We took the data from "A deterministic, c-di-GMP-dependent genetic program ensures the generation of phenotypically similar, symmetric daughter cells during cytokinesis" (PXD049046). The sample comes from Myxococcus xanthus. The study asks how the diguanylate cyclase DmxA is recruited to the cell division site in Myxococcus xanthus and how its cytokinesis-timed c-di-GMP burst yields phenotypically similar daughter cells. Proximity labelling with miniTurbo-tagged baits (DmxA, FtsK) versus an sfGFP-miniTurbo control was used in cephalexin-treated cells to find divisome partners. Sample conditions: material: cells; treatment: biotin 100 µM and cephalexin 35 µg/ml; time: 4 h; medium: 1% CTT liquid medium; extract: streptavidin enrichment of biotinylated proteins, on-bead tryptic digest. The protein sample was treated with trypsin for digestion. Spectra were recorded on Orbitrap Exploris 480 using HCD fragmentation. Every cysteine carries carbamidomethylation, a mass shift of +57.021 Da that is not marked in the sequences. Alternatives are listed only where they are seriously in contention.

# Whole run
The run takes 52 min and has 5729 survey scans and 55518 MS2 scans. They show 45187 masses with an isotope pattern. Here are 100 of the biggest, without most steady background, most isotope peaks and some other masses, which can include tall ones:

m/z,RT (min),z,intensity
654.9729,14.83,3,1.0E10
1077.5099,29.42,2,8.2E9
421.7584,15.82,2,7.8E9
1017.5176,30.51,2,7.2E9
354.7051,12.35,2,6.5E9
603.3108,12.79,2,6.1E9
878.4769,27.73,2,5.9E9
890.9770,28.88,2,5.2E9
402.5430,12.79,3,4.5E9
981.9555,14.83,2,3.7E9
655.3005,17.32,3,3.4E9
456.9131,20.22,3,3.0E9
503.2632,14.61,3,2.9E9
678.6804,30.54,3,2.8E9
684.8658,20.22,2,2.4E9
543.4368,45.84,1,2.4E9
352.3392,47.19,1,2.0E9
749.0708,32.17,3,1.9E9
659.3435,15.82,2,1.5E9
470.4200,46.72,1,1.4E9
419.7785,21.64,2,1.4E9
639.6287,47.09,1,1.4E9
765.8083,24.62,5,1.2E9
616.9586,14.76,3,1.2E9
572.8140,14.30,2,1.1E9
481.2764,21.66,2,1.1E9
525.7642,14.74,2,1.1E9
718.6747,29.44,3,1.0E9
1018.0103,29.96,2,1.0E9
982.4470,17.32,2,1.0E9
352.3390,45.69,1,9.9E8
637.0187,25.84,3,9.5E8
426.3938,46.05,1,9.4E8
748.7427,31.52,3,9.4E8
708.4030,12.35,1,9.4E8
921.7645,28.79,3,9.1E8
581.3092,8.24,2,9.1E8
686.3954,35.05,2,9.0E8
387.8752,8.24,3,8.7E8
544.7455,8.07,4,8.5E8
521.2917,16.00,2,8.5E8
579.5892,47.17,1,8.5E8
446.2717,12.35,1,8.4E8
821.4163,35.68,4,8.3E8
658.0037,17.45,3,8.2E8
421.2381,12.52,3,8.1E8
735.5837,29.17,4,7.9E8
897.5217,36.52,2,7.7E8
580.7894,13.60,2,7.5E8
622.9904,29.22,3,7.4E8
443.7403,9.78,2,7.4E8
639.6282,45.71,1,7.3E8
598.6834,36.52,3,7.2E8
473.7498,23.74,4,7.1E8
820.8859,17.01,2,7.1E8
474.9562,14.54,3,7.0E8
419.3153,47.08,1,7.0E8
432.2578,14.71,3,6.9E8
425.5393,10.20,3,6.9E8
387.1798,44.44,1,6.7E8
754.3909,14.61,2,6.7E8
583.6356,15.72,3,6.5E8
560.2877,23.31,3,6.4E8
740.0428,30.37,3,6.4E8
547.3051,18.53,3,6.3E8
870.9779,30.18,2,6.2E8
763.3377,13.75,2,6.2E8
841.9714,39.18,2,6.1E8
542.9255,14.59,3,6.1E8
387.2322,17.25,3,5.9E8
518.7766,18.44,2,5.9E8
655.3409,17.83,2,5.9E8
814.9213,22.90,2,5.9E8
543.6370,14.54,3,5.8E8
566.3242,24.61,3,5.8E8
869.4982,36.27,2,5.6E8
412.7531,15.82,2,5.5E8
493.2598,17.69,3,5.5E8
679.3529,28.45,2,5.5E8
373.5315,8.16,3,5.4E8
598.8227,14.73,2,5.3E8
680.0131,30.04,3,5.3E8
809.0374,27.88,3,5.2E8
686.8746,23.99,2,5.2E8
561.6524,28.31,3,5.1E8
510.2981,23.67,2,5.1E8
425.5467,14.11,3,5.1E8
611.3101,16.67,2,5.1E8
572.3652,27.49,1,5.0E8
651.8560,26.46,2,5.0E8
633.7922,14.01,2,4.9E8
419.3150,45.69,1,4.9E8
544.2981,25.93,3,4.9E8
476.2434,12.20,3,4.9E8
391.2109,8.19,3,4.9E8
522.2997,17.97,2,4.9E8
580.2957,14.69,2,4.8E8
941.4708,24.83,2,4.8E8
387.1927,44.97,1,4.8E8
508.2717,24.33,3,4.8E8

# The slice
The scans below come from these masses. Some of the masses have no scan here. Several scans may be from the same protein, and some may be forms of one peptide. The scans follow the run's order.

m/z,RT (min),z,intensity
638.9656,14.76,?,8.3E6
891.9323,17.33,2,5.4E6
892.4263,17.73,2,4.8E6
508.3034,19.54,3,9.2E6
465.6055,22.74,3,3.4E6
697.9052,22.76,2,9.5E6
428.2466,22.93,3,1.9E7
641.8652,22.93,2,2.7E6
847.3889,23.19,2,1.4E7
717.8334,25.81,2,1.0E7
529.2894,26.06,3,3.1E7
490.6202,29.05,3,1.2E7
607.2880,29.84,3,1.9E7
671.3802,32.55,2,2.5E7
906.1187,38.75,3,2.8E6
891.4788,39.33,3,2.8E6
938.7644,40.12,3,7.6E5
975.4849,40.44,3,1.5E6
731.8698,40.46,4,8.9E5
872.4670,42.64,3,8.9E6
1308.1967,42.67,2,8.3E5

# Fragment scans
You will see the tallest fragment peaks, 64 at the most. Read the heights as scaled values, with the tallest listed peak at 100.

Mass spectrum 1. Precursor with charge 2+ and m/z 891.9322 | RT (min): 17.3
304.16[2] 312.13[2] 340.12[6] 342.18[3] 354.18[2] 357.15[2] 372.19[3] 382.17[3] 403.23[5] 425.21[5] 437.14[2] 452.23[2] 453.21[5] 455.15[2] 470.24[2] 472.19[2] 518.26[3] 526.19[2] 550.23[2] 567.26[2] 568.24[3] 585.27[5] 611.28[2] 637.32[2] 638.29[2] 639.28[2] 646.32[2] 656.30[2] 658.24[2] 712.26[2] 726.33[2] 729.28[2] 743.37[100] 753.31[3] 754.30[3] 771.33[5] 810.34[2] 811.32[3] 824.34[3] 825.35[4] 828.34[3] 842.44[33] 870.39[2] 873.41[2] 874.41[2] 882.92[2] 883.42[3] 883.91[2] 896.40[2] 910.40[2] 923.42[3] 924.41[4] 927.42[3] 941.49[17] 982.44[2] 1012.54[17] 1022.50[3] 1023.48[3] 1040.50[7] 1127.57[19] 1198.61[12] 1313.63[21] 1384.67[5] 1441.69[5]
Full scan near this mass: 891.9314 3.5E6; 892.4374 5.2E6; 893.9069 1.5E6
Candidate sequences:
* IGGNGADADAVVPQDVER, probability 99%
Protein: Pilus assembly protein PilM (BHS09_28900, A0AAE6G4R3)
Labelled peaks:
304.16[2][y2] 312.13[2][?] 340.12[6][?] 342.18[3][b4] 354.18[2][?] 357.15[2][?] 372.19[3][?] 382.17[3][b5-NH3] 403.23[5][y3] 425.21[5][?] 437.14[2][?] 452.23[2][b6-H2O] 453.21[5][b6-NH3] 455.15[2][?] 470.24[2][b6] 472.19[2][?] 518.26[3][y4] 526.19[2][?] 550.23[2][?] 567.26[2][b7-H2O] 568.24[3][b7-NH3] 585.27[5][b7] 611.28[2][?] 637.32[2][?] 638.29[2][b8-H2O] 639.28[2][b8-NH3] 646.32[2][y5] 656.30[2][b8] 658.24[2][?] 712.26[2][?] 726.33[2][y6-NH3] 729.28[2][?] 743.37[100][y6] 753.31[3][b9-H2O] 754.30[3][b9-NH3] 771.33[5][b9] 810.34[2][?] 811.32[3][?] 824.34[3][b10-H2O] 825.35[4][b10-NH3] 828.34[3][?] 842.44[33][y7] 870.39[2][?] 873.41[2][?] 874.41[2][?] 882.92[2][p-H2O(2+)] 883.42[3][p-NH3(2+)] 883.91[2][?] 896.40[2][?] 910.40[2][?] 923.42[3][b11-H2O] 924.41[4][b11-NH3] 927.42[3][?] 941.49[17][y8] 982.44[2][?] 1012.54[17][y9] 1022.50[3][b12-H2O] 1023.48[3][b12-NH3] 1040.50[7][b12] 1127.57[19][y10] 1198.61[12][y11] 1313.63[21][y12] 1384.67[5][y13] 1441.69[5][y14]

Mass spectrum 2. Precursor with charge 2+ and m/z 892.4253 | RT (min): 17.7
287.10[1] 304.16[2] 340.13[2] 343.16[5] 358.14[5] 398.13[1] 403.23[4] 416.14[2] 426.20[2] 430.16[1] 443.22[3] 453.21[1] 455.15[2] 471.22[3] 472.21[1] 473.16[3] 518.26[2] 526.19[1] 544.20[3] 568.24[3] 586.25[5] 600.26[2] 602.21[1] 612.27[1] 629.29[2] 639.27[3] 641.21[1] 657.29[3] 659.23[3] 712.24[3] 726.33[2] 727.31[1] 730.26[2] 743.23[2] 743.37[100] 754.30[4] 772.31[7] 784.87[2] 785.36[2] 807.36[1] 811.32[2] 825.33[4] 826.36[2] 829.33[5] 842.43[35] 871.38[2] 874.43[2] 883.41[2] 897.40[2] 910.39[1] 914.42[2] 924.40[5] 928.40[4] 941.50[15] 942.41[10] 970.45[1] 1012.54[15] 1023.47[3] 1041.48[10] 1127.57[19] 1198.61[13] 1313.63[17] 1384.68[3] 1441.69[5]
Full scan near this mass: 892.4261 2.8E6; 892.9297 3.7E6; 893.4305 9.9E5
Compared with scan 1, this peptide measures about 0.99 Da heavier. The peaks in common include that scan's y6, y7, y8, y9, y10, y11, y12 and y14. Shifted by that mass: scan 1's b4 to 343.16, b6 to 471.22, b7 to 586.25, b8 to 657.29, b9 to 772.31.
Candidate sequences:
* IGGN(+0.98)GADADAVVPQDVER, probability 95%
Protein: Pilus assembly protein PilM (BHS09_28900, A0AAE6G4R3)
Labelled peaks:
287.10[1][internal GGN(+0.98)G] 304.16[2][y2] 340.13[2][?] 343.16[5][b4] 358.14[5][?] 398.13[1][?] 403.23[4][y3] 416.14[2][?] 426.20[2][?] 430.16[1][?] 443.22[3][a6] 453.21[1][b6-H2O] 455.15[2][?] 471.22[3][b6] 472.21[1][internal QDVE] 473.16[3][?] 518.26[2][y4] 526.19[1][?] 544.20[3][?] 568.24[3][b7-H2O] 586.25[5][b7] 600.26[2][?] 602.21[1][?] 612.27[1][?] 629.29[2][y5-NH3] 639.27[3][b8-H2O] 641.21[1][?] 657.29[3][b8] 659.23[3][?] 712.24[3][?] 726.33[2][?] 727.31[1][?] 730.26[2][?] 743.23[2][?] 743.37[100][y6] 754.30[4][b9-H2O] 772.31[7][b9] 784.87[2][?] 785.36[2][?] 807.36[1][?] 811.32[2][?] 825.33[4][b10-H2O] 826.36[2][?] 829.33[5][?] 842.43[35][y7] 871.38[2][?] 874.43[2][?] 883.41[2][?] 897.40[2][?] 910.39[1][?] 914.42[2][a11] 924.40[5][b11-H2O] 928.40[4][?] 941.50[15][y8] 942.41[10][b11] 970.45[1][?] 1012.54[15][y9] 1023.47[3][b12-H2O] 1041.48[10][b12] 1127.57[19][y10] 1198.61[13][y11] 1313.63[17][y12] 1384.68[3][?] 1441.69[5][y14]

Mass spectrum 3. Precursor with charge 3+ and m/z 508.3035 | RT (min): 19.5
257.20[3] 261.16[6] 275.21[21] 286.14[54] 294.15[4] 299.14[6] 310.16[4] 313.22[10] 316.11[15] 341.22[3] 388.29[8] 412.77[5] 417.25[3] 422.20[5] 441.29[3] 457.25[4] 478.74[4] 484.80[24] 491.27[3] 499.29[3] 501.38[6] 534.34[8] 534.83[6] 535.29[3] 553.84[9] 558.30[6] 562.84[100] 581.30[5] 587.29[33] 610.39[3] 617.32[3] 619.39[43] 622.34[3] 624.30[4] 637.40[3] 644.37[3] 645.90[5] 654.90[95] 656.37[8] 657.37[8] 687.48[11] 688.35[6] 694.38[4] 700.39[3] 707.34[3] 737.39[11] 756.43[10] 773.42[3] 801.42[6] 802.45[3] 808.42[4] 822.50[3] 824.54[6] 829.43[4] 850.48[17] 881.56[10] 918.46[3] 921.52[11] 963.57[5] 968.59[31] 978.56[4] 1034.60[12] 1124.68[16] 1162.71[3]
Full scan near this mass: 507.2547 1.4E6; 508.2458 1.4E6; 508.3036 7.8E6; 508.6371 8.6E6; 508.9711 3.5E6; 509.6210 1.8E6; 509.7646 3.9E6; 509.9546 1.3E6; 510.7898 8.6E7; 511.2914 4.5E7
Candidate sequences:
* DVAIGVSGHSVIIKK, probability 99%
Protein: Pilus assembly protein PilM (BHS09_28900, A0AAE6G4R3)
Labelled peaks:
257.20[3][y2-H2O] 261.16[6][?] 275.21[21][y2] 286.14[54][b3] 294.15[4][?] 299.14[6][?] 310.16[4][?] 313.22[10][?] 316.11[15][?] 341.22[3][internal VAIG] 388.29[8][y3] 412.77[5][y7(2+)] 417.25[3][?] 422.20[5][?] 441.29[3][y8(2+)] 457.25[4][?] 478.74[4][?] 484.80[24][y9(2+)] 491.27[3][?] 499.29[3][?] 501.38[6][y4] 534.34[8][y10(2+)] 534.83[6][?] 535.29[3][?] 553.84[9][y11-H2O(2+)] 558.30[6][?] 562.84[100][y11(2+)] 581.30[5][?] 587.29[33][?] 610.39[3][?] 617.32[3][?] 619.39[43][y12(2+)] 622.34[3][?] 624.30[4][?] 637.40[3][?] 644.37[3][?] 645.90[5][y13-H2O(2+)] 654.90[95][y13(2+)] 656.37[8][?] 657.37[8][?] 687.48[11][y6] 688.35[6][?] 694.38[4][?] 700.39[3][?] 707.34[3][?] 737.39[11][?] 756.43[10][?] 773.42[3][?] 801.42[6][?] 802.45[3][?] 808.42[4][?] 822.50[3][?] 824.54[6][y7] 829.43[4][?] 850.48[17][?] 881.56[10][y8] 918.46[3][?] 921.52[11][?] 963.57[5][?] 968.59[31][y9] 978.56[4][?] 1034.60[12][?] 1124.68[16][y11] 1162.71[3][?]

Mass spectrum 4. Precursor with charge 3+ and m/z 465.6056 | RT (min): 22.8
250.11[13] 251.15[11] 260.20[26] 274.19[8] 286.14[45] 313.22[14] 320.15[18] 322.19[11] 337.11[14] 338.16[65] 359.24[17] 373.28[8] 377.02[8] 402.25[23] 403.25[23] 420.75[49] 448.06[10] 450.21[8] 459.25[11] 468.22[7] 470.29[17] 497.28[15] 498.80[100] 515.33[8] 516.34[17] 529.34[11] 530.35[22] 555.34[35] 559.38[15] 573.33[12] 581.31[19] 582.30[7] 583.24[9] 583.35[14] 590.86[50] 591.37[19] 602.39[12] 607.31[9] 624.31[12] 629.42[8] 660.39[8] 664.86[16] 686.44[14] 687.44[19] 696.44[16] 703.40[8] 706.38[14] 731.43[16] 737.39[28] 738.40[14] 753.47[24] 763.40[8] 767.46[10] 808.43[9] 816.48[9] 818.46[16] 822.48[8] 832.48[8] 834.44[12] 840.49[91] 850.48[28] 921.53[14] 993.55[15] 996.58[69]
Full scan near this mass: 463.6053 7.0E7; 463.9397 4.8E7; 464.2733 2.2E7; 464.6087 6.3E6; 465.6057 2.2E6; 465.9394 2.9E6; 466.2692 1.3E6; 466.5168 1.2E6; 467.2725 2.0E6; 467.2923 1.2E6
Against scan 3, this peptide measures about 128.09 Da lighter. Recurring here: scan 3's b3. Moved by the same mass: that scan's y3 to 260.20 (y2 here), y4 to 373.28 (y3 here), y6 to 559.38 (y5 here), y7 to 696.44 (y6 here), y8 to 753.47 (y7 here).
Candidate sequences:
* DVAIGVSGHSVIIK, probability 99%
Protein: Pilus assembly protein PilM (BHS09_28900, A0AAE6G4R3)
Labelled peaks:
250.11[13][?] 251.15[11][?] 260.20[26][y2] 274.19[8][?] 286.14[45][b3] 313.22[14][?] 320.15[18][?] 322.19[11][?] 337.11[14][?] 338.16[65][?] 359.24[17][?] 373.28[8][y3] 377.02[8][?] 402.25[23][?] 403.25[23][?] 420.75[49][y8(2+)] 448.06[10][?] 450.21[8][?] 459.25[11][?] 468.22[7][?] 470.29[17][y9(2+)] 497.28[15][?] 498.80[100][y10(2+)] 515.33[8][?] 516.34[17][?] 529.34[11][?] 530.35[22][?] 555.34[35][y11(2+)] 559.38[15][y5] 573.33[12][?] 581.31[19][?] 582.30[7][?] 583.24[9][?] 583.35[14][?] 590.86[50][y12(2+)] 591.37[19][?] 602.39[12][?] 607.31[9][?] 624.31[12][?] 629.42[8][?] 660.39[8][?] 664.86[16][?] 686.44[14][?] 687.44[19][?] 696.44[16][y6] 703.40[8][?] 706.38[14][?] 731.43[16][?] 737.39[28][?] 738.40[14][?] 753.47[24][y7] 763.40[8][?] 767.46[10][?] 808.43[9][?] 816.48[9][?] 818.46[16][?] 822.48[8][y8-H2O] 832.48[8][?] 834.44[12][?] 840.49[91][y8] 850.48[28][?] 921.53[14][?] 993.55[15][?] 996.58[69][y10]

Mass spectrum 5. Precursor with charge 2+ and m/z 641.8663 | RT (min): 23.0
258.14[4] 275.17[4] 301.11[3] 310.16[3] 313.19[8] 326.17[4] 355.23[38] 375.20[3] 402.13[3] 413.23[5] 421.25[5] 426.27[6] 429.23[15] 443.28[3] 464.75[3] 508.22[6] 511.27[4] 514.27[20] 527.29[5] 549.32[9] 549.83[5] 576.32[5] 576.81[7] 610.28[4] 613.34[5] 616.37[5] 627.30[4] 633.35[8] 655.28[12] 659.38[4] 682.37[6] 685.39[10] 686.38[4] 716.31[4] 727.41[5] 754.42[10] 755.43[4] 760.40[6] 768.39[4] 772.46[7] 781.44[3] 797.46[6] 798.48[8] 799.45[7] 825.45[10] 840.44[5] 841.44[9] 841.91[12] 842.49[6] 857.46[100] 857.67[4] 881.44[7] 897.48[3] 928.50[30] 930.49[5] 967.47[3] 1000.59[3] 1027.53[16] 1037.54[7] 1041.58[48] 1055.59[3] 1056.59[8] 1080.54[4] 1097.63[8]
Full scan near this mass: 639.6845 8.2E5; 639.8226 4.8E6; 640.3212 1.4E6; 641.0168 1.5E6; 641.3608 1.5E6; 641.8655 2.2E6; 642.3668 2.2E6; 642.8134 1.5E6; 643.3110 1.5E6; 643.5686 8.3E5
Candidate sequences:
* IQLAPFVTHTR, probability 99%
Protein: S-(hydroxymethyl)glutathione dehydrogenase (MXAN_7094, Q1CWL6)
Labelled peaks:
258.14[4][?] 275.17[4][?] 301.11[3][?] 310.16[3][?] 313.19[8][internal QLA] 326.17[4][?] 355.23[38][b3] 375.20[3][?] 402.13[3][?] 413.23[5][?] 421.25[5][?] 426.27[6][b4] 429.23[15][y7(2+)] 443.28[3][?] 464.75[3][y8(2+)] 508.22[6][?] 511.27[4][?] 514.27[20][y4] 527.29[5][?] 549.32[9][?] 549.83[5][?] 576.32[5][y10-H2O(2+)] 576.81[7][y10-NH3(2+)] 610.28[4][?] 613.34[5][y5] 616.37[5][?] 627.30[4][?] 633.35[8][p-NH3(2+)] 655.28[12][?] 659.38[4][?] 682.37[6][?] 685.39[10][?] 686.38[4][?] 716.31[4][?] 727.41[5][?] 754.42[10][?] 755.43[4][?] 760.40[6][y6] 768.39[4][?] 772.46[7][?] 781.44[3][?] 797.46[6][?] 798.48[8][?] 799.45[7][?] 825.45[10][?] 840.44[5][y7-NH3] 841.44[9][?] 841.91[12][?] 842.49[6][?] 857.46[100][y7] 857.67[4][?] 881.44[7][?] 897.48[3][?] 928.50[30][y8] 930.49[5][?] 967.47[3][?] 1000.59[3][?] 1027.53[16][?] 1037.54[7][?] 1041.58[48][y9] 1055.59[3][?] 1056.59[8][?] 1080.54[4][?] 1097.63[8][?]

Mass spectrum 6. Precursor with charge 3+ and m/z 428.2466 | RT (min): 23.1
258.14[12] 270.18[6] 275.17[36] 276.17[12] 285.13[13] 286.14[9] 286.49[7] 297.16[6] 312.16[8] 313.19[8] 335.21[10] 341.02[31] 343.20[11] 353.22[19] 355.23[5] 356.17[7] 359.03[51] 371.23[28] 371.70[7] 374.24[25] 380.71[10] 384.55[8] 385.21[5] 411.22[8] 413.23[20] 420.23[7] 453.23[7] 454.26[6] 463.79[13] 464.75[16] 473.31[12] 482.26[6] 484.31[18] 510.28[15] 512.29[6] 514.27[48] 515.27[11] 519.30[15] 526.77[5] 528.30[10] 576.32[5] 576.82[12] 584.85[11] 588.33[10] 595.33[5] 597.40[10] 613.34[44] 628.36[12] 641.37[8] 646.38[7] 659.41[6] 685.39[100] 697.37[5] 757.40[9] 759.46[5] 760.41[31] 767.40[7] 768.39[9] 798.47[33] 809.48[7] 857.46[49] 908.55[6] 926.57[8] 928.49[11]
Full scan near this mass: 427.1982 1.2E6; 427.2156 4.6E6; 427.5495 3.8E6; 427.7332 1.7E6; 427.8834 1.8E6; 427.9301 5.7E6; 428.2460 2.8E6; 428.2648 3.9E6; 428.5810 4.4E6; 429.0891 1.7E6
Same neutral mass as scan 5, at another charge and at about the same time. Recurring here: that scan's b3, y4, y5, y6, y7, y8 and y8(2+).
Candidate sequences:
* IQLAPFVTHTR, probability 99%
Protein: S-(hydroxymethyl)glutathione dehydrogenase (MXAN_7094, Q1CWL6)
Labelled peaks:
258.14[12][?] 270.18[6][?] 275.17[36][?] 276.17[12][y2] 285.13[13][?] 286.14[9][?] 286.49[7][?] 297.16[6][?] 312.16[8][?] 313.19[8][internal QLA] 335.21[10][?] 341.02[31][?] 343.20[11][?] 353.22[19][?] 355.23[5][b3] 356.17[7][?] 359.03[51][?] 371.23[28][?] 371.70[7][y6-H2O(2+)] 374.24[25][?] 380.71[10][y6(2+)] 384.55[8][?] 385.21[5][?] 411.22[8][?] 413.23[20][y3] 420.23[7][y7-H2O(2+)] 453.23[7][?] 454.26[6][?] 463.79[13][?] 464.75[16][y8(2+)] 473.31[12][?] 482.26[6][?] 484.31[18][?] 510.28[15][?] 512.29[6][y9-H2O(2+)] 514.27[48][y4] 515.27[11][?] 519.30[15][?] 526.77[5][?] 528.30[10][?] 576.32[5][y10-H2O(2+)] 576.82[12][?] 584.85[11][?] 588.33[10][?] 595.33[5][y5-H2O] 597.40[10][?] 613.34[44][y5] 628.36[12][?] 641.37[8][?] 646.38[7][?] 659.41[6][?] 685.39[100][?] 697.37[5][?] 757.40[9][?] 759.46[5][?] 760.41[31][y6] 767.40[7][?] 768.39[9][?] 798.47[33][?] 809.48[7][?] 857.46[49][y7] 908.55[6][?] 926.57[8][?] 928.49[11][y8]
Apparently also in the isolation window: LLEKLPDVVAGK (3+), giving y3 (275.17) | y4 (374.24) | y5 (473.31) | b4 (484.31) | y6 (588.33) | y7 (685.39) | y8 (798.47) | b7 (809.48) | b8 (908.55) | y9 (926.57)

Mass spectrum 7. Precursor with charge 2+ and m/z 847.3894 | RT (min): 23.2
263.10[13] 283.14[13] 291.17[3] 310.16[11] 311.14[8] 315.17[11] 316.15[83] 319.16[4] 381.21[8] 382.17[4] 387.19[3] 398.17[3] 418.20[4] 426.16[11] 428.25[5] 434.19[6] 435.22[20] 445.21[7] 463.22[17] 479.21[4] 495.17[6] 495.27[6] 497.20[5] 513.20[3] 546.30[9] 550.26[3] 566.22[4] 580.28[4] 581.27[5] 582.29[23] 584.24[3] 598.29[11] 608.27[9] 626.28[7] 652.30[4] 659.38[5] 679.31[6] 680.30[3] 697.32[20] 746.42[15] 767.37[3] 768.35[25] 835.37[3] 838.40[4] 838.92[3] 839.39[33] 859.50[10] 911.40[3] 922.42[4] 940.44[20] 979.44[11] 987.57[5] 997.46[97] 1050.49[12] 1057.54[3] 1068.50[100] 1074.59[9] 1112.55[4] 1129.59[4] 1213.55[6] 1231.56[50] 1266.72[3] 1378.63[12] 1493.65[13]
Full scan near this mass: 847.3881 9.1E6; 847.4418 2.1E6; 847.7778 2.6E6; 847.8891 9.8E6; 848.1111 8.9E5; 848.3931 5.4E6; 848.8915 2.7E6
Candidate sequences:
* SLDFYAGTAADSNFSK, probability 99%
Protein: Pilus assembly protein PilM (BHS09_28900, A0AAE6G4R3)
Labelled peaks:
263.10[13][internal DF] 283.14[13][internal FY-CO] 291.17[3][?] 310.16[11][?] 311.14[8][internal FY] 315.17[11][?] 316.15[83][b3] 319.16[4][?] 381.21[8][y3] 382.17[4][internal FYA] 387.19[3][?] 398.17[3][?] 418.20[4][?] 426.16[11][internal DFY] 428.25[5][?] 434.19[6][?] 435.22[20][a4] 445.21[7][b4-H2O] 463.22[17][b4] 479.21[4][?] 495.17[6][?] 495.27[6][?] 497.20[5][internal DFYA] 513.20[3][?] 546.30[9][?] 550.26[3][?] 566.22[4][?] 580.28[4][?] 581.27[5][?] 582.29[23][y5] 584.24[3][?] 598.29[11][a5] 608.27[9][b5-H2O] 626.28[7][b5] 652.30[4][?] 659.38[5][?] 679.31[6][b6-H2O] 680.30[3][?] 697.32[20][b6] 746.42[15][?] 767.37[3][?] 768.35[25][y7] 835.37[3][?] 838.40[4][?] 838.92[3][?] 839.39[33][y8] 859.50[10][?] 911.40[3][?] 922.42[4][?] 940.44[20][y9] 979.44[11][b10-H2O] 987.57[5][?] 997.46[97][b10] 1050.49[12][y11-H2O] 1057.54[3][?] 1068.50[100][y11] 1074.59[9][?] 1112.55[4][?] 1129.59[4][?] 1213.55[6][y12-H2O] 1231.56[50][y12] 1266.72[3][?] 1378.63[12][y13] 1493.65[13][y14]

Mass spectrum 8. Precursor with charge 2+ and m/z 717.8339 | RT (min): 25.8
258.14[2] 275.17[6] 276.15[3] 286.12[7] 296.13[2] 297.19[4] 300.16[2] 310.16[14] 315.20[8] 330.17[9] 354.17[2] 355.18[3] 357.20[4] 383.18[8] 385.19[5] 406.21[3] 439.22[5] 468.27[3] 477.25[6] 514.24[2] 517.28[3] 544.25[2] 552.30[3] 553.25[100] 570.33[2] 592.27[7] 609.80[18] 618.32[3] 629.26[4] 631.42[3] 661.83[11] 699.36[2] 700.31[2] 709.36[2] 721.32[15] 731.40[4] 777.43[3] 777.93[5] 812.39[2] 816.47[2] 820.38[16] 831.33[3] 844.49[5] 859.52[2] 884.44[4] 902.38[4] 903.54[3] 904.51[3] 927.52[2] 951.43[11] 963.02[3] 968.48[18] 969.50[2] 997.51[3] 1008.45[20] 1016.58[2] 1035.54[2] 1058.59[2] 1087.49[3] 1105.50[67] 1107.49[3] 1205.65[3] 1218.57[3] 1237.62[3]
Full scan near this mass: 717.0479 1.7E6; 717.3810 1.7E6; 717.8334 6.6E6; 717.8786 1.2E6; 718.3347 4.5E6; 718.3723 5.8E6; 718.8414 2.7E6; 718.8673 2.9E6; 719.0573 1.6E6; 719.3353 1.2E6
Candidate sequences:
* SELPGMVEDAMAGK, probability 99%
Protein: S-(hydroxymethyl)glutathione dehydrogenase (MXAN_7094, Q1CWL6)
Labelled peaks:
258.14[2][y3-NH3] 275.17[6][y3] 276.15[3][?] 286.12[7][internal PGM] 296.13[2][?] 297.19[4][?] 300.16[2][?] 310.16[14][?] 315.20[8][?] 330.17[9][b3] 354.17[2][?] 355.18[3][?] 357.20[4][?] 383.18[8][?] 385.19[5][internal PGMV] 406.21[3][y4] 439.22[5][?] 468.27[3][?] 477.25[6][y5] 514.24[2][internal PGMVE] 517.28[3][?] 544.25[2][y11-H2O(2+)] 552.30[3][?] 553.25[100][y11(2+)] 570.33[2][?] 592.27[7][y6] 609.80[18][y12(2+)] 618.32[3][?] 629.26[4][internal PGMVED] 631.42[3][?] 661.83[11][?] 699.36[2][?] 700.31[2][?] 709.36[2][?] 721.32[15][y7] 731.40[4][?] 777.43[3][?] 777.93[5][?] 812.39[2][?] 816.47[2][?] 820.38[16][y8] 831.33[3][?] 844.49[5][?] 859.52[2][?] 884.44[4][?] 902.38[4][?] 903.54[3][?] 904.51[3][?] 927.52[2][?] 951.43[11][y9] 963.02[3][?] 968.48[18][?] 969.50[2][?] 997.51[3][?] 1008.45[20][y10] 1016.58[2][?] 1035.54[2][?] 1058.59[2][?] 1087.49[3][y11-H2O] 1105.50[67][y11] 1107.49[3][?] 1205.65[3][?] 1218.57[3][?] 1237.62[3][?]

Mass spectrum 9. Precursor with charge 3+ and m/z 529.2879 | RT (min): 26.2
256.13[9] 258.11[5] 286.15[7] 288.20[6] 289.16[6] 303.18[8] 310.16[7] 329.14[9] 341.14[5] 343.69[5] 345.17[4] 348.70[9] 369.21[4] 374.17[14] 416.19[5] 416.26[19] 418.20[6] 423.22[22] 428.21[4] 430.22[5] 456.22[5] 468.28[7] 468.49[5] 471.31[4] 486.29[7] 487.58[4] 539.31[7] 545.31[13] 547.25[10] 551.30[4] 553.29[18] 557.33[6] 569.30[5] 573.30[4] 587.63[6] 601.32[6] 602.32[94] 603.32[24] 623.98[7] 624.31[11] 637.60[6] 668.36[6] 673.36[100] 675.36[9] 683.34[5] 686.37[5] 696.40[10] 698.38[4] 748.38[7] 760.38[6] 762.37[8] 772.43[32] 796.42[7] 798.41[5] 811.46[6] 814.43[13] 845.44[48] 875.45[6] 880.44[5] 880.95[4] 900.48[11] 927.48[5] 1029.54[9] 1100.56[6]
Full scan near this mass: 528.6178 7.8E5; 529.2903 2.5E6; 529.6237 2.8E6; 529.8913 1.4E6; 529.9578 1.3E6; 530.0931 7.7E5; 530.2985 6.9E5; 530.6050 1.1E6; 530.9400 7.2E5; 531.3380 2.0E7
Candidate sequences:
* VLSSVAEQVAGEIQR, probability 99%
Protein: Pilus assembly protein PilM (BHS09_28900, A0AAE6G4R3)
Labelled peaks:
256.13[9][?] 258.11[5][internal EQ] 286.15[7][y2-NH3] 288.20[6][?] 289.16[6][?] 303.18[8][y2] 310.16[7][?] 329.14[9][internal AEQ] 341.14[5][?] 343.69[5][?] 345.17[4][internal SSVA] 348.70[9][?] 369.21[4][b4-H2O] 374.17[14][?] 416.19[5][?] 416.26[19][y3] 418.20[6][?] 423.22[22][?] 428.21[4][internal VAEQ] 430.22[5][?] 456.22[5][?] 468.28[7][b5-H2O] 468.49[5][?] 471.31[4][?] 486.29[7][b5] 487.58[4][?] 539.31[7][b6-H2O] 545.31[13][y4] 547.25[10][?] 551.30[4][?] 553.29[18][?] 557.33[6][b6] 569.30[5][?] 573.30[4][?] 587.63[6][?] 601.32[6][?] 602.32[94][y5] 603.32[24][?] 623.98[7][?] 624.31[11][?] 637.60[6][?] 668.36[6][b7-H2O] 673.36[100][y6] 675.36[9][?] 683.34[5][?] 686.37[5][b7] 696.40[10][?] 698.38[4][?] 748.38[7][?] 760.38[6][?] 762.37[8][?] 772.43[32][y7] 796.42[7][b8-H2O] 798.41[5][?] 811.46[6][?] 814.43[13][b8] 845.44[48][?] 875.45[6][?] 880.44[5][?] 880.95[4][?] 900.48[11][y8] 927.48[5][?] 1029.54[9][y9] 1100.56[6][y10]

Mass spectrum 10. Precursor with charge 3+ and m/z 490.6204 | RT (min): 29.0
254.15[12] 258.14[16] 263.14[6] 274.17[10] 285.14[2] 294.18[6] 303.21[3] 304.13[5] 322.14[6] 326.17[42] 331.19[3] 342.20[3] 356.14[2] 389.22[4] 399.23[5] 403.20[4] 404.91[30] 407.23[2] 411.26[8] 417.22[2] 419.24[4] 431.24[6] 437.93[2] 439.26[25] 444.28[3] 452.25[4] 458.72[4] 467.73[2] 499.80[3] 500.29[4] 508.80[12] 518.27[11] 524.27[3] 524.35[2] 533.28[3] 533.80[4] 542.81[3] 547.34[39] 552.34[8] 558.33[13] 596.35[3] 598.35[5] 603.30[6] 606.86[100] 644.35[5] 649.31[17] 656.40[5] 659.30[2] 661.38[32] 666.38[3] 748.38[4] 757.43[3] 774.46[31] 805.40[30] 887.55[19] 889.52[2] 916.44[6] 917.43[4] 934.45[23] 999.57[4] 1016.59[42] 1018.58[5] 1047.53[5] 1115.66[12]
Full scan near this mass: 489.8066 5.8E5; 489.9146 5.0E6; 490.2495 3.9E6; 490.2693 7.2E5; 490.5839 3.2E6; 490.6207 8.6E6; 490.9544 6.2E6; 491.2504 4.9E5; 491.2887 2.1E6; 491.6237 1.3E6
Candidate sequences:
* TGVPVEILNPFRK, probability 99%
Protein: Pilus assembly protein PilM (BHS09_28900, A0AAE6G4R3)
Labelled peaks:
254.15[12][internal GVP] 258.14[16][b3] 263.14[6][?] 274.17[10][y4(2+)] 285.14[2][?] 294.18[6][?] 303.21[3][y2] 304.13[5][?] 322.14[6][?] 326.17[42][internal PVE] 331.19[3][y5(2+)] 342.20[3][internal VEI] 356.14[2][?] 389.22[4][?] 399.23[5][?] 403.20[4][?] 404.91[30][y10(3+)] 407.23[2][?] 411.26[8][?] 417.22[2][?] 419.24[4][?] 431.24[6][?] 437.93[2][y11(3+)] 439.26[25][internal PVEI] 444.28[3][y7(2+)] 452.25[4][?] 458.72[4][?] 467.73[2][?] 499.80[3][y8-H2O(2+)] 500.29[4][?] 508.80[12][y8(2+)] 518.27[11][?] 524.27[3][?] 524.35[2][?] 533.28[3][?] 533.80[4][?] 542.81[3][?] 547.34[39][y4] 552.34[8][internal PVEIL] 558.33[13][y9(2+)] 596.35[3][?] 598.35[5][?] 603.30[6][?] 606.86[100][y10(2+)] 644.35[5][y5-NH3] 649.31[17][?] 656.40[5][y11(2+)] 659.30[2][?] 661.38[32][y5] 666.38[3][internal PVEILN] 748.38[4][?] 757.43[3][y6-NH3] 774.46[31][y6] 805.40[30][?] 887.55[19][y7] 889.52[2][?] 916.44[6][?] 917.43[4][?] 934.45[23][?] 999.57[4][?] 1016.59[42][y8] 1018.58[5][?] 1047.53[5][?] 1115.66[12][y9]

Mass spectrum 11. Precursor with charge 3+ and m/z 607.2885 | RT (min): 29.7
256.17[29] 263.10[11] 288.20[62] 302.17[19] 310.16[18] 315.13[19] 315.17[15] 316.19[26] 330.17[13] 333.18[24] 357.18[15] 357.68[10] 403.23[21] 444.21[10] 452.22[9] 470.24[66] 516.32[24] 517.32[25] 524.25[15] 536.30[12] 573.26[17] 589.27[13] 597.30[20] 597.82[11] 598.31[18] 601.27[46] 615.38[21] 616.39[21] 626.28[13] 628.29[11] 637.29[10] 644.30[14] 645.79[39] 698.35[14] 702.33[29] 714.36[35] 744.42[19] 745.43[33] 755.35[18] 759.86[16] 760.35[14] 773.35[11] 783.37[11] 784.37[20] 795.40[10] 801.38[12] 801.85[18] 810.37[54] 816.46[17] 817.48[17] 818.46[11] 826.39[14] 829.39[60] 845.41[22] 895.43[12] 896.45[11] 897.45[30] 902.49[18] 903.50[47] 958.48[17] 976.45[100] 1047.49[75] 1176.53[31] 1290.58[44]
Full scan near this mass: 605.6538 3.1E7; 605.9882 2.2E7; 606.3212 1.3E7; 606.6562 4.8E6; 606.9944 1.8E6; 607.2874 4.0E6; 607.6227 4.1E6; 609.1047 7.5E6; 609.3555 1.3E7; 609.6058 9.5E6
Candidate sequences:
* SLTDINEAFDLMHEGK, probability 99%
Protein: S-(hydroxymethyl)glutathione dehydrogenase (MXAN_7094, Q1CWL6)
Labelled peaks:
256.17[29][?] 263.10[11][internal FD] 288.20[62][?] 302.17[19][b3] 310.16[18][?] 315.13[19][internal NEA] 315.17[15][y3-H2O] 316.19[26][?] 330.17[13][internal LTD] 333.18[24][y3] 357.18[15][internal INE] 357.68[10][y6(2+)] 403.23[21][?] 444.21[10][internal TDIN] 452.22[9][y4-H2O] 470.24[66][y4] 516.32[24][?] 517.32[25][?] 524.25[15][y9(2+)] 536.30[12][?] 573.26[17][?] 589.27[13][?] 597.30[20][?] 597.82[11][?] 598.31[18][?] 601.27[46][y5] 615.38[21][?] 616.39[21][?] 626.28[13][?] 628.29[11][?] 637.29[10][?] 644.30[14][?] 645.79[39][y11(2+)] 698.35[14][?] 702.33[29][y12(2+)] 714.36[35][y6] 744.42[19][?] 745.43[33][?] 755.35[18][b7-H2O] 759.86[16][?] 760.35[14][?] 773.35[11][?] 783.37[11][?] 784.37[20][?] 795.40[10][?] 801.38[12][?] 801.85[18][y14-NH3(2+)] 810.37[54][y14(2+)] 816.46[17][?] 817.48[17][?] 818.46[11][?] 826.39[14][b8-H2O] 829.39[60][y7] 845.41[22][?] 895.43[12][?] 896.45[11][?] 897.45[30][?] 902.49[18][?] 903.50[47][?] 958.48[17][?] 976.45[100][y8] 1047.49[75][y9] 1176.53[31][y10] 1290.58[44][y11]

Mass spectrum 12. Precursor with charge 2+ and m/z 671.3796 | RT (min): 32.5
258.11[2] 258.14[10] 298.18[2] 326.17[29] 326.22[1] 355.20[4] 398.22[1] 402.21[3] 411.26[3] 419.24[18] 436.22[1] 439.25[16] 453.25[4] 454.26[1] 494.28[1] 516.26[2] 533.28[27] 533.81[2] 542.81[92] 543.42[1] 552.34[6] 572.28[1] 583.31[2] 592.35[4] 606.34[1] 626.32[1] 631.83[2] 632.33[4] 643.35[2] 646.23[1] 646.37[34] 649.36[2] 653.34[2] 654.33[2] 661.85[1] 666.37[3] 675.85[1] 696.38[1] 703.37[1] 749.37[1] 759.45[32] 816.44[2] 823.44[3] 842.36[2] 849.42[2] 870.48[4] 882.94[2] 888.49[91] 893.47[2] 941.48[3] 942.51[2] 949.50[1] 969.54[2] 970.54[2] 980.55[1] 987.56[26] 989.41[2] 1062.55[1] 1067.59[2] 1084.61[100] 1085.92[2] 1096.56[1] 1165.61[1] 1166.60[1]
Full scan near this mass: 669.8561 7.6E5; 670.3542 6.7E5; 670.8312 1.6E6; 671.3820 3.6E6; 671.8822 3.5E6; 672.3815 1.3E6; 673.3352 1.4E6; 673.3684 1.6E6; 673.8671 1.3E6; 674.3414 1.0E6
Compared with scan 10, the neutral mass is about 128.09 Da lighter. Recurring here: scan 10's b3. Shifted by that mass: that scan's y4 to 419.24 (y3 here), y5 to 533.28 (y4 here), y6 to 646.37 (y5 here), y7 to 759.45 (y6 here), y8 to 888.49 (y7 here).
Candidate sequences:
* TGVPVEILNPFR, probability 99%
Protein: Pilus assembly protein PilM (BHS09_28900, A0AAE6G4R3)
Labelled peaks:
258.11[2][?] 258.14[10][b3] 298.18[2][?] 326.17[29][internal PVE] 326.22[1][?] 355.20[4][b4] 398.22[1][?] 402.21[3][y3-NH3] 411.26[3][?] 419.24[18][y3] 436.22[1][?] 439.25[16][internal PVEI] 453.25[4][?] 454.26[1][b5] 494.28[1][?] 516.26[2][y4-NH3] 533.28[27][y4] 533.81[2][y9-H2O(2+)] 542.81[92][y9(2+)] 543.42[1][?] 552.34[6][internal PVEIL] 572.28[1][?] 583.31[2][b6] 592.35[4][y10(2+)] 606.34[1][?] 626.32[1][?] 631.83[2][?] 632.33[4][?] 643.35[2][?] 646.23[1][?] 646.37[34][y5] 649.36[2][?] 653.34[2][?] 654.33[2][?] 661.85[1][?] 666.37[3][?] 675.85[1][?] 696.38[1][?] 703.37[1][?] 749.37[1][?] 759.45[32][y6] 816.44[2][?] 823.44[3][?] 842.36[2][?] 849.42[2][?] 870.48[4][y7-H2O] 882.94[2][?] 888.49[91][y7] 893.47[2][?] 941.48[3][?] 942.51[2][?] 949.50[1][?] 969.54[2][?] 970.54[2][y8-NH3] 980.55[1][?] 987.56[26][y8] 989.41[2][?] 1062.55[1][?] 1067.59[2][y9-NH3] 1084.61[100][y9] 1085.92[2][?] 1096.56[1][?] 1165.61[1][?] 1166.60[1][?]

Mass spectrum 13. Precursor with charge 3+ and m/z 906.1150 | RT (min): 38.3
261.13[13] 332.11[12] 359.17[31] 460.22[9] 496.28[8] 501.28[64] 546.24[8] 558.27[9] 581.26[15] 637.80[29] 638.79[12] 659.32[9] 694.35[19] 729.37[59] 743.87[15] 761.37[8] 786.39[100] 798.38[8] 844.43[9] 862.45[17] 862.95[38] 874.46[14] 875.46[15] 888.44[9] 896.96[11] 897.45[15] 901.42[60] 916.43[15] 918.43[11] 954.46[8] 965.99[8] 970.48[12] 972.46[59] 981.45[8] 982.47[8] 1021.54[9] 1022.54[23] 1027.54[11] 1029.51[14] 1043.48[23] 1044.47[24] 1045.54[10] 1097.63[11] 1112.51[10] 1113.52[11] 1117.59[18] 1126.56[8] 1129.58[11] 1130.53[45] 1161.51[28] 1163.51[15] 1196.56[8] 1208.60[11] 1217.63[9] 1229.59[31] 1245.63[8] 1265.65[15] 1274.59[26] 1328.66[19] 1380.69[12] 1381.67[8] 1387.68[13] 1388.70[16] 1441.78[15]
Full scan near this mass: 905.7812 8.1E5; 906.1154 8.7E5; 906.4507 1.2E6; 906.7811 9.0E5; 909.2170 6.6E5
Candidate sequences: unknown

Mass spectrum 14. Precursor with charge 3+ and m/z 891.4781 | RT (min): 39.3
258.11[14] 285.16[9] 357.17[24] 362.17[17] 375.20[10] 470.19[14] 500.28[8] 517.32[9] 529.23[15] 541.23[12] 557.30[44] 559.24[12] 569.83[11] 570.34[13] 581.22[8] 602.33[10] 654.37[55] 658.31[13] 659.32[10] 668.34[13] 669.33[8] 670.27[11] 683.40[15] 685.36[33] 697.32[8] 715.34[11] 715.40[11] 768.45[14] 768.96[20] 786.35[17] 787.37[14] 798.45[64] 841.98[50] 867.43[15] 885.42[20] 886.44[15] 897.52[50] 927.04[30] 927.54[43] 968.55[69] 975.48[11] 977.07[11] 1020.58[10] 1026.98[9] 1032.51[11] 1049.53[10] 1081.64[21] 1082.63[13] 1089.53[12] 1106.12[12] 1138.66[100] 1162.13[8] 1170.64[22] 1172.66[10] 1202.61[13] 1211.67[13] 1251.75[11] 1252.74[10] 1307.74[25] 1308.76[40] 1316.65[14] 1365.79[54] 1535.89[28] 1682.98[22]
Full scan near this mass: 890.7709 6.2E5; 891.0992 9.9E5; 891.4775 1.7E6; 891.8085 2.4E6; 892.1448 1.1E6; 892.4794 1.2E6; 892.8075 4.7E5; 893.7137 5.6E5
Candidate sequences:
* EGDSVAVFGLGGIGLAVIQGAQMAKAGR, probability 30%
* anything else, probability 70%
Protein: S-(hydroxymethyl)glutathione dehydrogenase (MXAN_7094, Q1CWL6), if the peptide is right
Labelled peaks:
258.11[14][?] 285.16[9][?] 357.17[24][?] 362.17[17][?] 375.20[10][?] 470.19[14][b5-H2O] 500.28[8][?] 517.32[9][?] 529.23[15][?] 541.23[12][b6-H2O] 557.30[44][y11-NH3(2+)] 559.24[12][b6] 569.83[11][?] 570.34[13][?] 581.22[8][?] 602.33[10][?] 654.37[55][?] 658.31[13][b7] 659.32[10][?] 668.34[13][?] 669.33[8][?] 670.27[11][?] 683.40[15][?] 685.36[33][?] 697.32[8][?] 715.34[11][?] 715.40[11][?] 768.45[14][?] 768.96[20][?] 786.35[17][?] 787.37[14][b8-H2O] 798.45[64][?] 841.98[50][?] 867.43[15][?] 885.42[20][?] 886.44[15][?] 897.52[50][y19-NH3(2+)] 927.04[30][?] 927.54[43][?] 968.55[69][?] 975.48[11][b10] 977.07[11][?] 1020.58[10][?] 1026.98[9][?] 1032.51[11][b11] 1049.53[10][?] 1081.64[21][?] 1082.63[13][?] 1089.53[12][b12] 1106.12[12][?] 1138.66[100][?] 1162.13[8][?] 1170.64[22][?] 1172.66[10][?] 1202.61[13][b13] 1211.67[13][?] 1251.75[11][?] 1252.74[10][?] 1307.74[25][?] 1308.76[40][?] 1316.65[14][?] 1365.79[54][?] 1535.89[28][?] 1682.98[22][?]

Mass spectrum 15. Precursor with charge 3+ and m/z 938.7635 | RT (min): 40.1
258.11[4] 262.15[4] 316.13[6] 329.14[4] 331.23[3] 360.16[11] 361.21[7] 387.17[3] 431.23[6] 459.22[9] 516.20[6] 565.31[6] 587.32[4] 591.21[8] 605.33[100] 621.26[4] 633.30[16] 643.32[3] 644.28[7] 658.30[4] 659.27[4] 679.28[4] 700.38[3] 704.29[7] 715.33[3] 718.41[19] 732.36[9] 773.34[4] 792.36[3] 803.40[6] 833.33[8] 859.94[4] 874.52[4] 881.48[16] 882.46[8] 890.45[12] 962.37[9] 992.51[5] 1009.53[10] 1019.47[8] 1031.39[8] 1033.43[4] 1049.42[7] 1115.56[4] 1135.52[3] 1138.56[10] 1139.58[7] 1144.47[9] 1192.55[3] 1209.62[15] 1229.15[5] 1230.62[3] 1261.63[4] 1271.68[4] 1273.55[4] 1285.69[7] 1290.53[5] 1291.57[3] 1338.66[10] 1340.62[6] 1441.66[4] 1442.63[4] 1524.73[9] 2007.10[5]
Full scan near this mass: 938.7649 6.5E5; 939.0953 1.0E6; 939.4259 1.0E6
Candidate sequences:
* MSQDELEESIQWEAEQYIPFDVK, probability 99%
Protein: Pilus assembly protein PilM (BHS09_28900, A0AAE6G4R3)
Labelled peaks:
258.11[4][internal EQ] 262.15[4][?] 316.13[6][internal WE] 329.14[4][?] 331.23[3][?] 360.16[11][internal PFD] 361.21[7][y3] 387.17[3][internal WEA] 431.23[6][?] 459.22[9][internal PFDV] 516.20[6][internal WEAE] 565.31[6][?] 587.32[4][y5-H2O] 591.21[8][b5] 605.33[100][y5] 621.26[4][?] 633.30[16][?] 643.32[3][?] 644.28[7][?] 658.30[4][?] 659.27[4][?] 679.28[4][?] 700.38[3][?] 704.29[7][b6] 715.33[3][?] 718.41[19][y6] 732.36[9][?] 773.34[4][?] 792.36[3][?] 803.40[6][?] 833.33[8][b7] 859.94[4][?] 874.52[4][?] 881.48[16][y7] 882.46[8][?] 890.45[12][?] 962.37[9][b8] 992.51[5][y8-NH3] 1009.53[10][y8] 1019.47[8][?] 1031.39[8][b9-H2O] 1033.43[4][?] 1049.42[7][b9] 1115.56[4][?] 1135.52[3][?] 1138.56[10][y9] 1139.58[7][?] 1144.47[9][b10-H2O] 1192.55[3][?] 1209.62[15][y10] 1229.15[5][?] 1230.62[3][?] 1261.63[4][?] 1271.68[4][?] 1273.55[4][b11-NH3] 1285.69[7][?] 1290.53[5][b11] 1291.57[3][?] 1338.66[10][y11] 1340.62[6][?] 1441.66[4][?] 1442.63[4][?] 1524.73[9][y12] 2007.10[5][?]

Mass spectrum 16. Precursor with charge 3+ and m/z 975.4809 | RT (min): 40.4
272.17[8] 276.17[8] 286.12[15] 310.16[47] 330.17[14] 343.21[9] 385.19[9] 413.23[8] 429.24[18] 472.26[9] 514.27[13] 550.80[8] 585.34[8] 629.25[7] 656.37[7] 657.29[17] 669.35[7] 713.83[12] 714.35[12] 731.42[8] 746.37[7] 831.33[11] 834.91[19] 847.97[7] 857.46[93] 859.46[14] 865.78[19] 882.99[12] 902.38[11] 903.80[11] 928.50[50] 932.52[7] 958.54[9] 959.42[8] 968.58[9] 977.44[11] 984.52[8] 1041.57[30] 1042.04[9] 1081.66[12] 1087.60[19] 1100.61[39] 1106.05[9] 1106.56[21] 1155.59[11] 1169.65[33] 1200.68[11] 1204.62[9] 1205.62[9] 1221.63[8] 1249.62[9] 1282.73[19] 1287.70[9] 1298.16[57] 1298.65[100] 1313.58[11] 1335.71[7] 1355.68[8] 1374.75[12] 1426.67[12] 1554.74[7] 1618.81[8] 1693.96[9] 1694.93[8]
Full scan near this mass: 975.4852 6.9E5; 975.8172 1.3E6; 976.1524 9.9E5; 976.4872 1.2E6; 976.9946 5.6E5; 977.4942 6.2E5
Relative to scan 5, the neutral mass is about 1641.70 Da heavier. The peaks in common include that scan's y4, y7, y7(2+), y8 and y9.
Candidate sequences:
* SELPGMVEDAMAGK(+226.08)IQLAPFVTHTR, probability 85%
* anything else, probability 15%
Protein: S-(hydroxymethyl)glutathione dehydrogenase (MXAN_7094, Q1CWL6)
Labelled peaks:
272.17[8][?] 276.17[8][y2] 286.12[15][internal PGM] 310.16[47][?] 330.17[14][b3] 343.21[9][?] 385.19[9][internal PGMV] 413.23[8][y3] 429.24[18][y7(2+)] 472.26[9][?] 514.27[13][y4] 550.80[8][?] 585.34[8][?] 629.25[7][?] 656.37[7][?] 657.29[17][?] 669.35[7][?] 713.83[12][?] 714.35[12][b7] 731.42[8][?] 746.37[7][?] 831.33[11][?] 834.91[19][?] 847.97[7][?] 857.46[93][y7] 859.46[14][?] 865.78[19][?] 882.99[12][y14(2+)] 902.38[11][?] 903.80[11][?] 928.50[50][y8] 932.52[7][?] 958.54[9][?] 959.42[8][?] 968.58[9][?] 977.44[11][?] 984.52[8][?] 1041.57[30][y9] 1042.04[9][?] 1081.66[12][?] 1087.60[19][?] 1100.61[39][?] 1106.05[9][y18(2+)] 1106.56[21][y18(2+) M+1] 1155.59[11][y19(2+)] 1169.65[33][y10] 1200.68[11][?] 1204.62[9][?] 1205.62[9][?] 1221.63[8][?] 1249.62[9][y21(2+)] 1282.73[19][y11] 1287.70[9][?] 1298.16[57][y22(2+)] 1298.65[100][y22(2+) M+1] 1313.58[11][?] 1335.71[7][?] 1355.68[8][?] 1374.75[12][?] 1426.67[12][?] 1554.74[7][?] 1618.81[8][?] 1693.96[9][?] 1694.93[8][?]

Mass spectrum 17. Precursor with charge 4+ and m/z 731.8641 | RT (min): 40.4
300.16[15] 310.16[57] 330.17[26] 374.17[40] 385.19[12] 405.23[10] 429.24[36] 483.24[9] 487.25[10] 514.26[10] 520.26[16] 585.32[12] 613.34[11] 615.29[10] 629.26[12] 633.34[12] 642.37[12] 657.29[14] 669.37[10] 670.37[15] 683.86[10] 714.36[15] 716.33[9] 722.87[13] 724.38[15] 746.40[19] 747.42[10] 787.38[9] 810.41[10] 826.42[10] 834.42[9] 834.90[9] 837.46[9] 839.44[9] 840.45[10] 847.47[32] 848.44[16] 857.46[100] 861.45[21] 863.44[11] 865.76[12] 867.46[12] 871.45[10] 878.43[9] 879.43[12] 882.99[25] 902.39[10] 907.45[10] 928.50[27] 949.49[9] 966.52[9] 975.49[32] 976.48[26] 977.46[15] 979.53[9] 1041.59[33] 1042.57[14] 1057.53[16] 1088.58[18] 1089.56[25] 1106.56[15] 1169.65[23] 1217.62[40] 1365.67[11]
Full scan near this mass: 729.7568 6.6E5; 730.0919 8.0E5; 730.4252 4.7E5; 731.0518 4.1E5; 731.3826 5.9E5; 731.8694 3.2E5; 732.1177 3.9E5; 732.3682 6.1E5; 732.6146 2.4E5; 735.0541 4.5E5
Candidate sequences:
* SELPGMVEDAMAGK(+226.08)IQLAPFVTHTR, probability 40%
* anything else, probability 60%
Protein: S-(hydroxymethyl)glutathione dehydrogenase (MXAN_7094, Q1CWL6), if the peptide is right
Labelled peaks:
300.16[15][?] 310.16[57][?] 330.17[26][b3] 374.17[40][?] 385.19[12][?] 405.23[10][?] 429.24[36][y7(2+)] 483.24[9][internal AGK(+226.08)] 487.25[10][?] 514.26[10][?] 520.26[16][?] 585.32[12][y10(2+)] 613.34[11][y5] 615.29[10][b6] 629.26[12][?] 633.34[12][?] 642.37[12][?] 657.29[14][?] 669.37[10][?] 670.37[15][?] 683.86[10][?] 714.36[15][b7] 716.33[9][?] 722.87[13][?] 724.38[15][?] 746.40[19][?] 747.42[10][?] 787.38[9][?] 810.41[10][?] 826.42[10][?] 834.42[9][?] 834.90[9][?] 837.46[9][?] 839.44[9][y7-H2O] 840.45[10][y7-NH3] 847.47[32][y13(2+)] 848.44[16][?] 857.46[100][y7] 861.45[21][?] 863.44[11][?] 865.76[12][y22(3+)] 867.46[12][?] 871.45[10][?] 878.43[9][?] 879.43[12][?] 882.99[25][y14(2+)] 902.39[10][?] 907.45[10][?] 928.50[27][y8] 949.49[9][?] 966.52[9][?] 975.49[32][y16-NH3(2+)] 976.48[26][?] 977.46[15][?] 979.53[9][?] 1041.59[33][y9] 1042.57[14][?] 1057.53[16][?] 1088.58[18][?] 1089.56[25][?] 1106.56[15][?] 1169.65[23][y10] 1217.62[40][?] 1365.67[11][?]

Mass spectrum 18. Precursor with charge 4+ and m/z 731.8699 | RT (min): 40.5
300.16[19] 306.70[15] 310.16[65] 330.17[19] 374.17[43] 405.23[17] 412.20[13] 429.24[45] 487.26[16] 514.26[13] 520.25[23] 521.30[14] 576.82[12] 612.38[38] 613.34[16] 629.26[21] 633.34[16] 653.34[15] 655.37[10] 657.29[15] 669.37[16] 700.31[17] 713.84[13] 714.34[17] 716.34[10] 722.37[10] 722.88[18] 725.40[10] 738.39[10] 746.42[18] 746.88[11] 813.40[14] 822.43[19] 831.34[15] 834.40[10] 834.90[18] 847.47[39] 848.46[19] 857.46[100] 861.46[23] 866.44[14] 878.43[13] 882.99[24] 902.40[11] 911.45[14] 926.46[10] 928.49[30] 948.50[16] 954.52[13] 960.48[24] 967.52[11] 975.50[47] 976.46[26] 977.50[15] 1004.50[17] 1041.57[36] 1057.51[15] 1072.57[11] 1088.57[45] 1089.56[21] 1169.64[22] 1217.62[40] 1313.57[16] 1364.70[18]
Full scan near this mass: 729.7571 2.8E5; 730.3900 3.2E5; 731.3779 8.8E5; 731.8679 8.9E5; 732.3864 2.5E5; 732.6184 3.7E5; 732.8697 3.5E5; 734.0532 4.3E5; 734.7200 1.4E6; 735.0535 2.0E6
Candidate sequences:
* SELPGMVEDAMAGK(+226.08)IQLAPFVTHTR, probability 40%
* anything else, probability 60%
Protein: S-(hydroxymethyl)glutathione dehydrogenase (MXAN_7094, Q1CWL6), if the peptide is right
Labelled peaks:
300.16[19][?] 306.70[15][?] 310.16[65][?] 330.17[19][b3] 374.17[43][?] 405.23[17][?] 412.20[13][?] 429.24[45][y7(2+)] 487.26[16][?] 514.26[13][?] 520.25[23][?] 521.30[14][y9(2+)] 576.82[12][y10-NH3(2+)] 612.38[38][?] 613.34[16][y5] 629.26[21][internal PGMVED] 633.34[16][?] 653.34[15][internal GK(+226.08)IQ] 655.37[10][?] 657.29[15][?] 669.37[16][?] 700.31[17][?] 713.84[13][?] 714.34[17][b7] 716.34[10][?] 722.37[10][?] 722.88[18][?] 725.40[10][?] 738.39[10][?] 746.42[18][?] 746.88[11][?] 813.40[14][?] 822.43[19][?] 831.34[15][?] 834.40[10][?] 834.90[18][?] 847.47[39][y13(2+)] 848.46[19][?] 857.46[100][y7] 861.46[23][?] 866.44[14][?] 878.43[13][b15(2+)] 882.99[24][y14(2+)] 902.40[11][?] 911.45[14][?] 926.46[10][?] 928.49[30][y8] 948.50[16][y15(2+)] 954.52[13][?] 960.48[24][?] 967.52[11][?] 975.50[47][y16-NH3(2+)] 976.46[26][?] 977.50[15][?] 1004.50[17][?] 1041.57[36][y9] 1057.51[15][?] 1072.57[11][?] 1088.57[45][?] 1089.56[21][?] 1169.64[22][y10] 1217.62[40][?] 1313.57[16][?] 1364.70[18][?]

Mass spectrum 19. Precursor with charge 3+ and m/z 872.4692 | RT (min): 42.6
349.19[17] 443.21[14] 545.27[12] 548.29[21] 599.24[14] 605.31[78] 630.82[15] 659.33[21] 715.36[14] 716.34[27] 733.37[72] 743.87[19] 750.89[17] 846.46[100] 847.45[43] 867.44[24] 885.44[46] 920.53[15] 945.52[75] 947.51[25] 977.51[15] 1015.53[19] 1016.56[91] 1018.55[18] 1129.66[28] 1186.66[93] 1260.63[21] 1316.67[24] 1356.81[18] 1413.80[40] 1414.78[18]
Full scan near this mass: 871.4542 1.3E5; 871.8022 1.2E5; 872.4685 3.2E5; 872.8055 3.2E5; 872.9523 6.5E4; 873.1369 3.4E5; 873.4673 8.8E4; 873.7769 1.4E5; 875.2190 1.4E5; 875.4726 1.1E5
Candidate sequences:
* VQEGDSVAVFGLGGIGLAVIQGAQMAK, probability 90%
Protein: S-(hydroxymethyl)glutathione dehydrogenase (MXAN_7094, Q1CWL6)
Labelled peaks:
349.19[17][y3] 443.21[14][?] 545.27[12][?] 548.29[21][y5] 599.24[14][b6-NH3] 605.31[78][y6] 630.82[15][?] 659.33[21][?] 715.36[14][?] 716.34[27][y7-NH3] 733.37[72][y7] 743.87[19][?] 750.89[17][?] 846.46[100][y8] 847.45[43][?] 867.44[24][?] 885.44[46][b9] 920.53[15][?] 945.52[75][y9] 947.51[25][?] 977.51[15][?] 1015.53[19][?] 1016.56[91][y10] 1018.55[18][?] 1129.66[28][y11] 1186.66[93][y12] 1260.63[21][?] 1316.67[24][b14] 1356.81[18][?] 1413.80[40][y15] 1414.78[18][?]

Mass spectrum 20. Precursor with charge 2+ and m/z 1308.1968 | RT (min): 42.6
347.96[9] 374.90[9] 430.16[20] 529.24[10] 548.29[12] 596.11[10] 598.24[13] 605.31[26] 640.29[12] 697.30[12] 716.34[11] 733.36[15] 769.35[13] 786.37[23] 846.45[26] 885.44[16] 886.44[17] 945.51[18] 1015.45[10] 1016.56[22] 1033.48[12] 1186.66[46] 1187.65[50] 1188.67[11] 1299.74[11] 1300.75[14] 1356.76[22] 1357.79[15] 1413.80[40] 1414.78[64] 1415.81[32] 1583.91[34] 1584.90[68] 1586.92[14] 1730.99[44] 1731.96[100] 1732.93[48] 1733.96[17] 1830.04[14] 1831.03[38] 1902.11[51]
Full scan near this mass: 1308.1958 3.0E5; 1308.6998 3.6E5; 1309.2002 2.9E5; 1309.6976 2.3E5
The same neutral mass as scan 19, in a different charge state and at about the same time. Shared peaks include scan 19's y5, y6, y7, y8, y9, y10, y12 and y15.
Candidate sequences:
* VQEGDSVAVFGLGGIGLAVIQGAQMAK, probability 99%
Protein: S-(hydroxymethyl)glutathione dehydrogenase (MXAN_7094, Q1CWL6)
Labelled peaks:
347.96[9][?] 374.90[9][?] 430.16[20][internal QEGD] 529.24[10][b5] 548.29[12][y5] 596.11[10][?] 598.24[13][b6-H2O] 605.31[26][y6] 640.29[12][?] 697.30[12][b7-H2O] 716.34[11][y7-NH3] 733.36[15][y7] 769.35[13][b8-NH3] 786.37[23][b8] 846.45[26][y8] 885.44[16][b9] 886.44[17][b9 M+1] 945.51[18][y9] 1015.45[10][?] 1016.56[22][y10] 1033.48[12][?] 1186.66[46][y12] 1187.65[50][?] 1188.67[11][?] 1299.74[11][y13] 1300.75[14][y13 M+1] 1356.76[22][y14] 1357.79[15][?] 1413.80[40][y15] 1414.78[64][?] 1415.81[32][?] 1583.91[34][y17] 1584.90[68][?] 1586.92[14][?] 1730.99[44][y18] 1731.96[100][?] 1732.93[48][?] 1733.96[17][?] 1830.04[14][y19] 1831.03[38][?] 1902.11[51][?]

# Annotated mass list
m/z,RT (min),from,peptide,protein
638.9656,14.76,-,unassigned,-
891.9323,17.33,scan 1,IGGNGADADAVVPQDVER,Pilus assembly protein PilM (A0AAE6G4R3)
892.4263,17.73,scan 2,IGGN(+0.98)GADADAVVPQDVER,Pilus assembly protein PilM (A0AAE6G4R3)
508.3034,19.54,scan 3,DVAIGVSGHSVIIKK,Pilus assembly protein PilM (A0AAE6G4R3)
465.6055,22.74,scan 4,DVAIGVSGHSVIIK,Pilus assembly protein PilM (A0AAE6G4R3)
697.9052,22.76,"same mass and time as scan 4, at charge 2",DVAIGVSGHSVIIK,Pilus assembly protein PilM (A0AAE6G4R3)
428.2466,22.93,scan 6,IQLAPFVTHTR,S-(hydroxymethyl)glutathione dehydrogenase (Q1CWL6)
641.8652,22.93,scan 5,IQLAPFVTHTR,S-(hydroxymethyl)glutathione dehydrogenase (Q1CWL6)
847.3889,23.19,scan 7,SLDFYAGTAADSNFSK,Pilus assembly protein PilM (A0AAE6G4R3)
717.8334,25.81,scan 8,SELPGMVEDAMAGK,S-(hydroxymethyl)glutathione dehydrogenase (Q1CWL6)
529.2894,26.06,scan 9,VLSSVAEQVAGEIQR,Pilus assembly protein PilM (A0AAE6G4R3)
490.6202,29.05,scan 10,TGVPVEILNPFRK,Pilus assembly protein PilM (A0AAE6G4R3)
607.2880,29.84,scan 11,SLTDINEAFDLMHEGK,S-(hydroxymethyl)glutathione dehydrogenase (Q1CWL6)
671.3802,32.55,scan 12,TGVPVEILNPFR,Pilus assembly protein PilM (A0AAE6G4R3)
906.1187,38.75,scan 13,unassigned,-
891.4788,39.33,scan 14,EGDSVAVFGLGGIGLAVIQGAQMAKAGR (only a guess),"S-(hydroxymethyl)glutathione dehydrogenase (Q1CWL6), if the peptide is right"
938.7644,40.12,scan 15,MSQDELEESIQWEAEQYIPFDVK,Pilus assembly protein PilM (A0AAE6G4R3)
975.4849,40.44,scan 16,SELPGMVEDAMAGK(+226.08)IQLAPFVTHTR,S-(hydroxymethyl)glutathione dehydrogenase (Q1CWL6)
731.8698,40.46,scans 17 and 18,SELPGMVEDAMAGK(+226.08)IQLAPFVTHTR (only a guess),"S-(hydroxymethyl)glutathione dehydrogenase (Q1CWL6), if the peptide is right"
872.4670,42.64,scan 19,VQEGDSVAVFGLGGIGLAVIQGAQMAK,S-(hydroxymethyl)glutathione dehydrogenase (Q1CWL6)
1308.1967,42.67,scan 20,VQEGDSVAVFGLGGIGLAVIQGAQMAK,S-(hydroxymethyl)glutathione dehydrogenase (Q1CWL6)

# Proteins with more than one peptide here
- Scans 1, 2, 3, 4, 7, 9, 10, 12 and 15: 8 peptides of Pilus assembly protein PilM (BHS09_28900, A0AAE6G4R3). These scans cover residues 76-90, 96-118, 243-291 and 312-324 of its 360 residues.
- Scans 5, 6, 8, 11, 16, 19 and 20: 5 peptides of S-(hydroxymethyl)glutathione dehydrogenase (MXAN_7094, Q1CWL6). These scans cover residues 184-210 and 321-361 of its 369 residues. Scans 14, 17 and 18 may belong here too.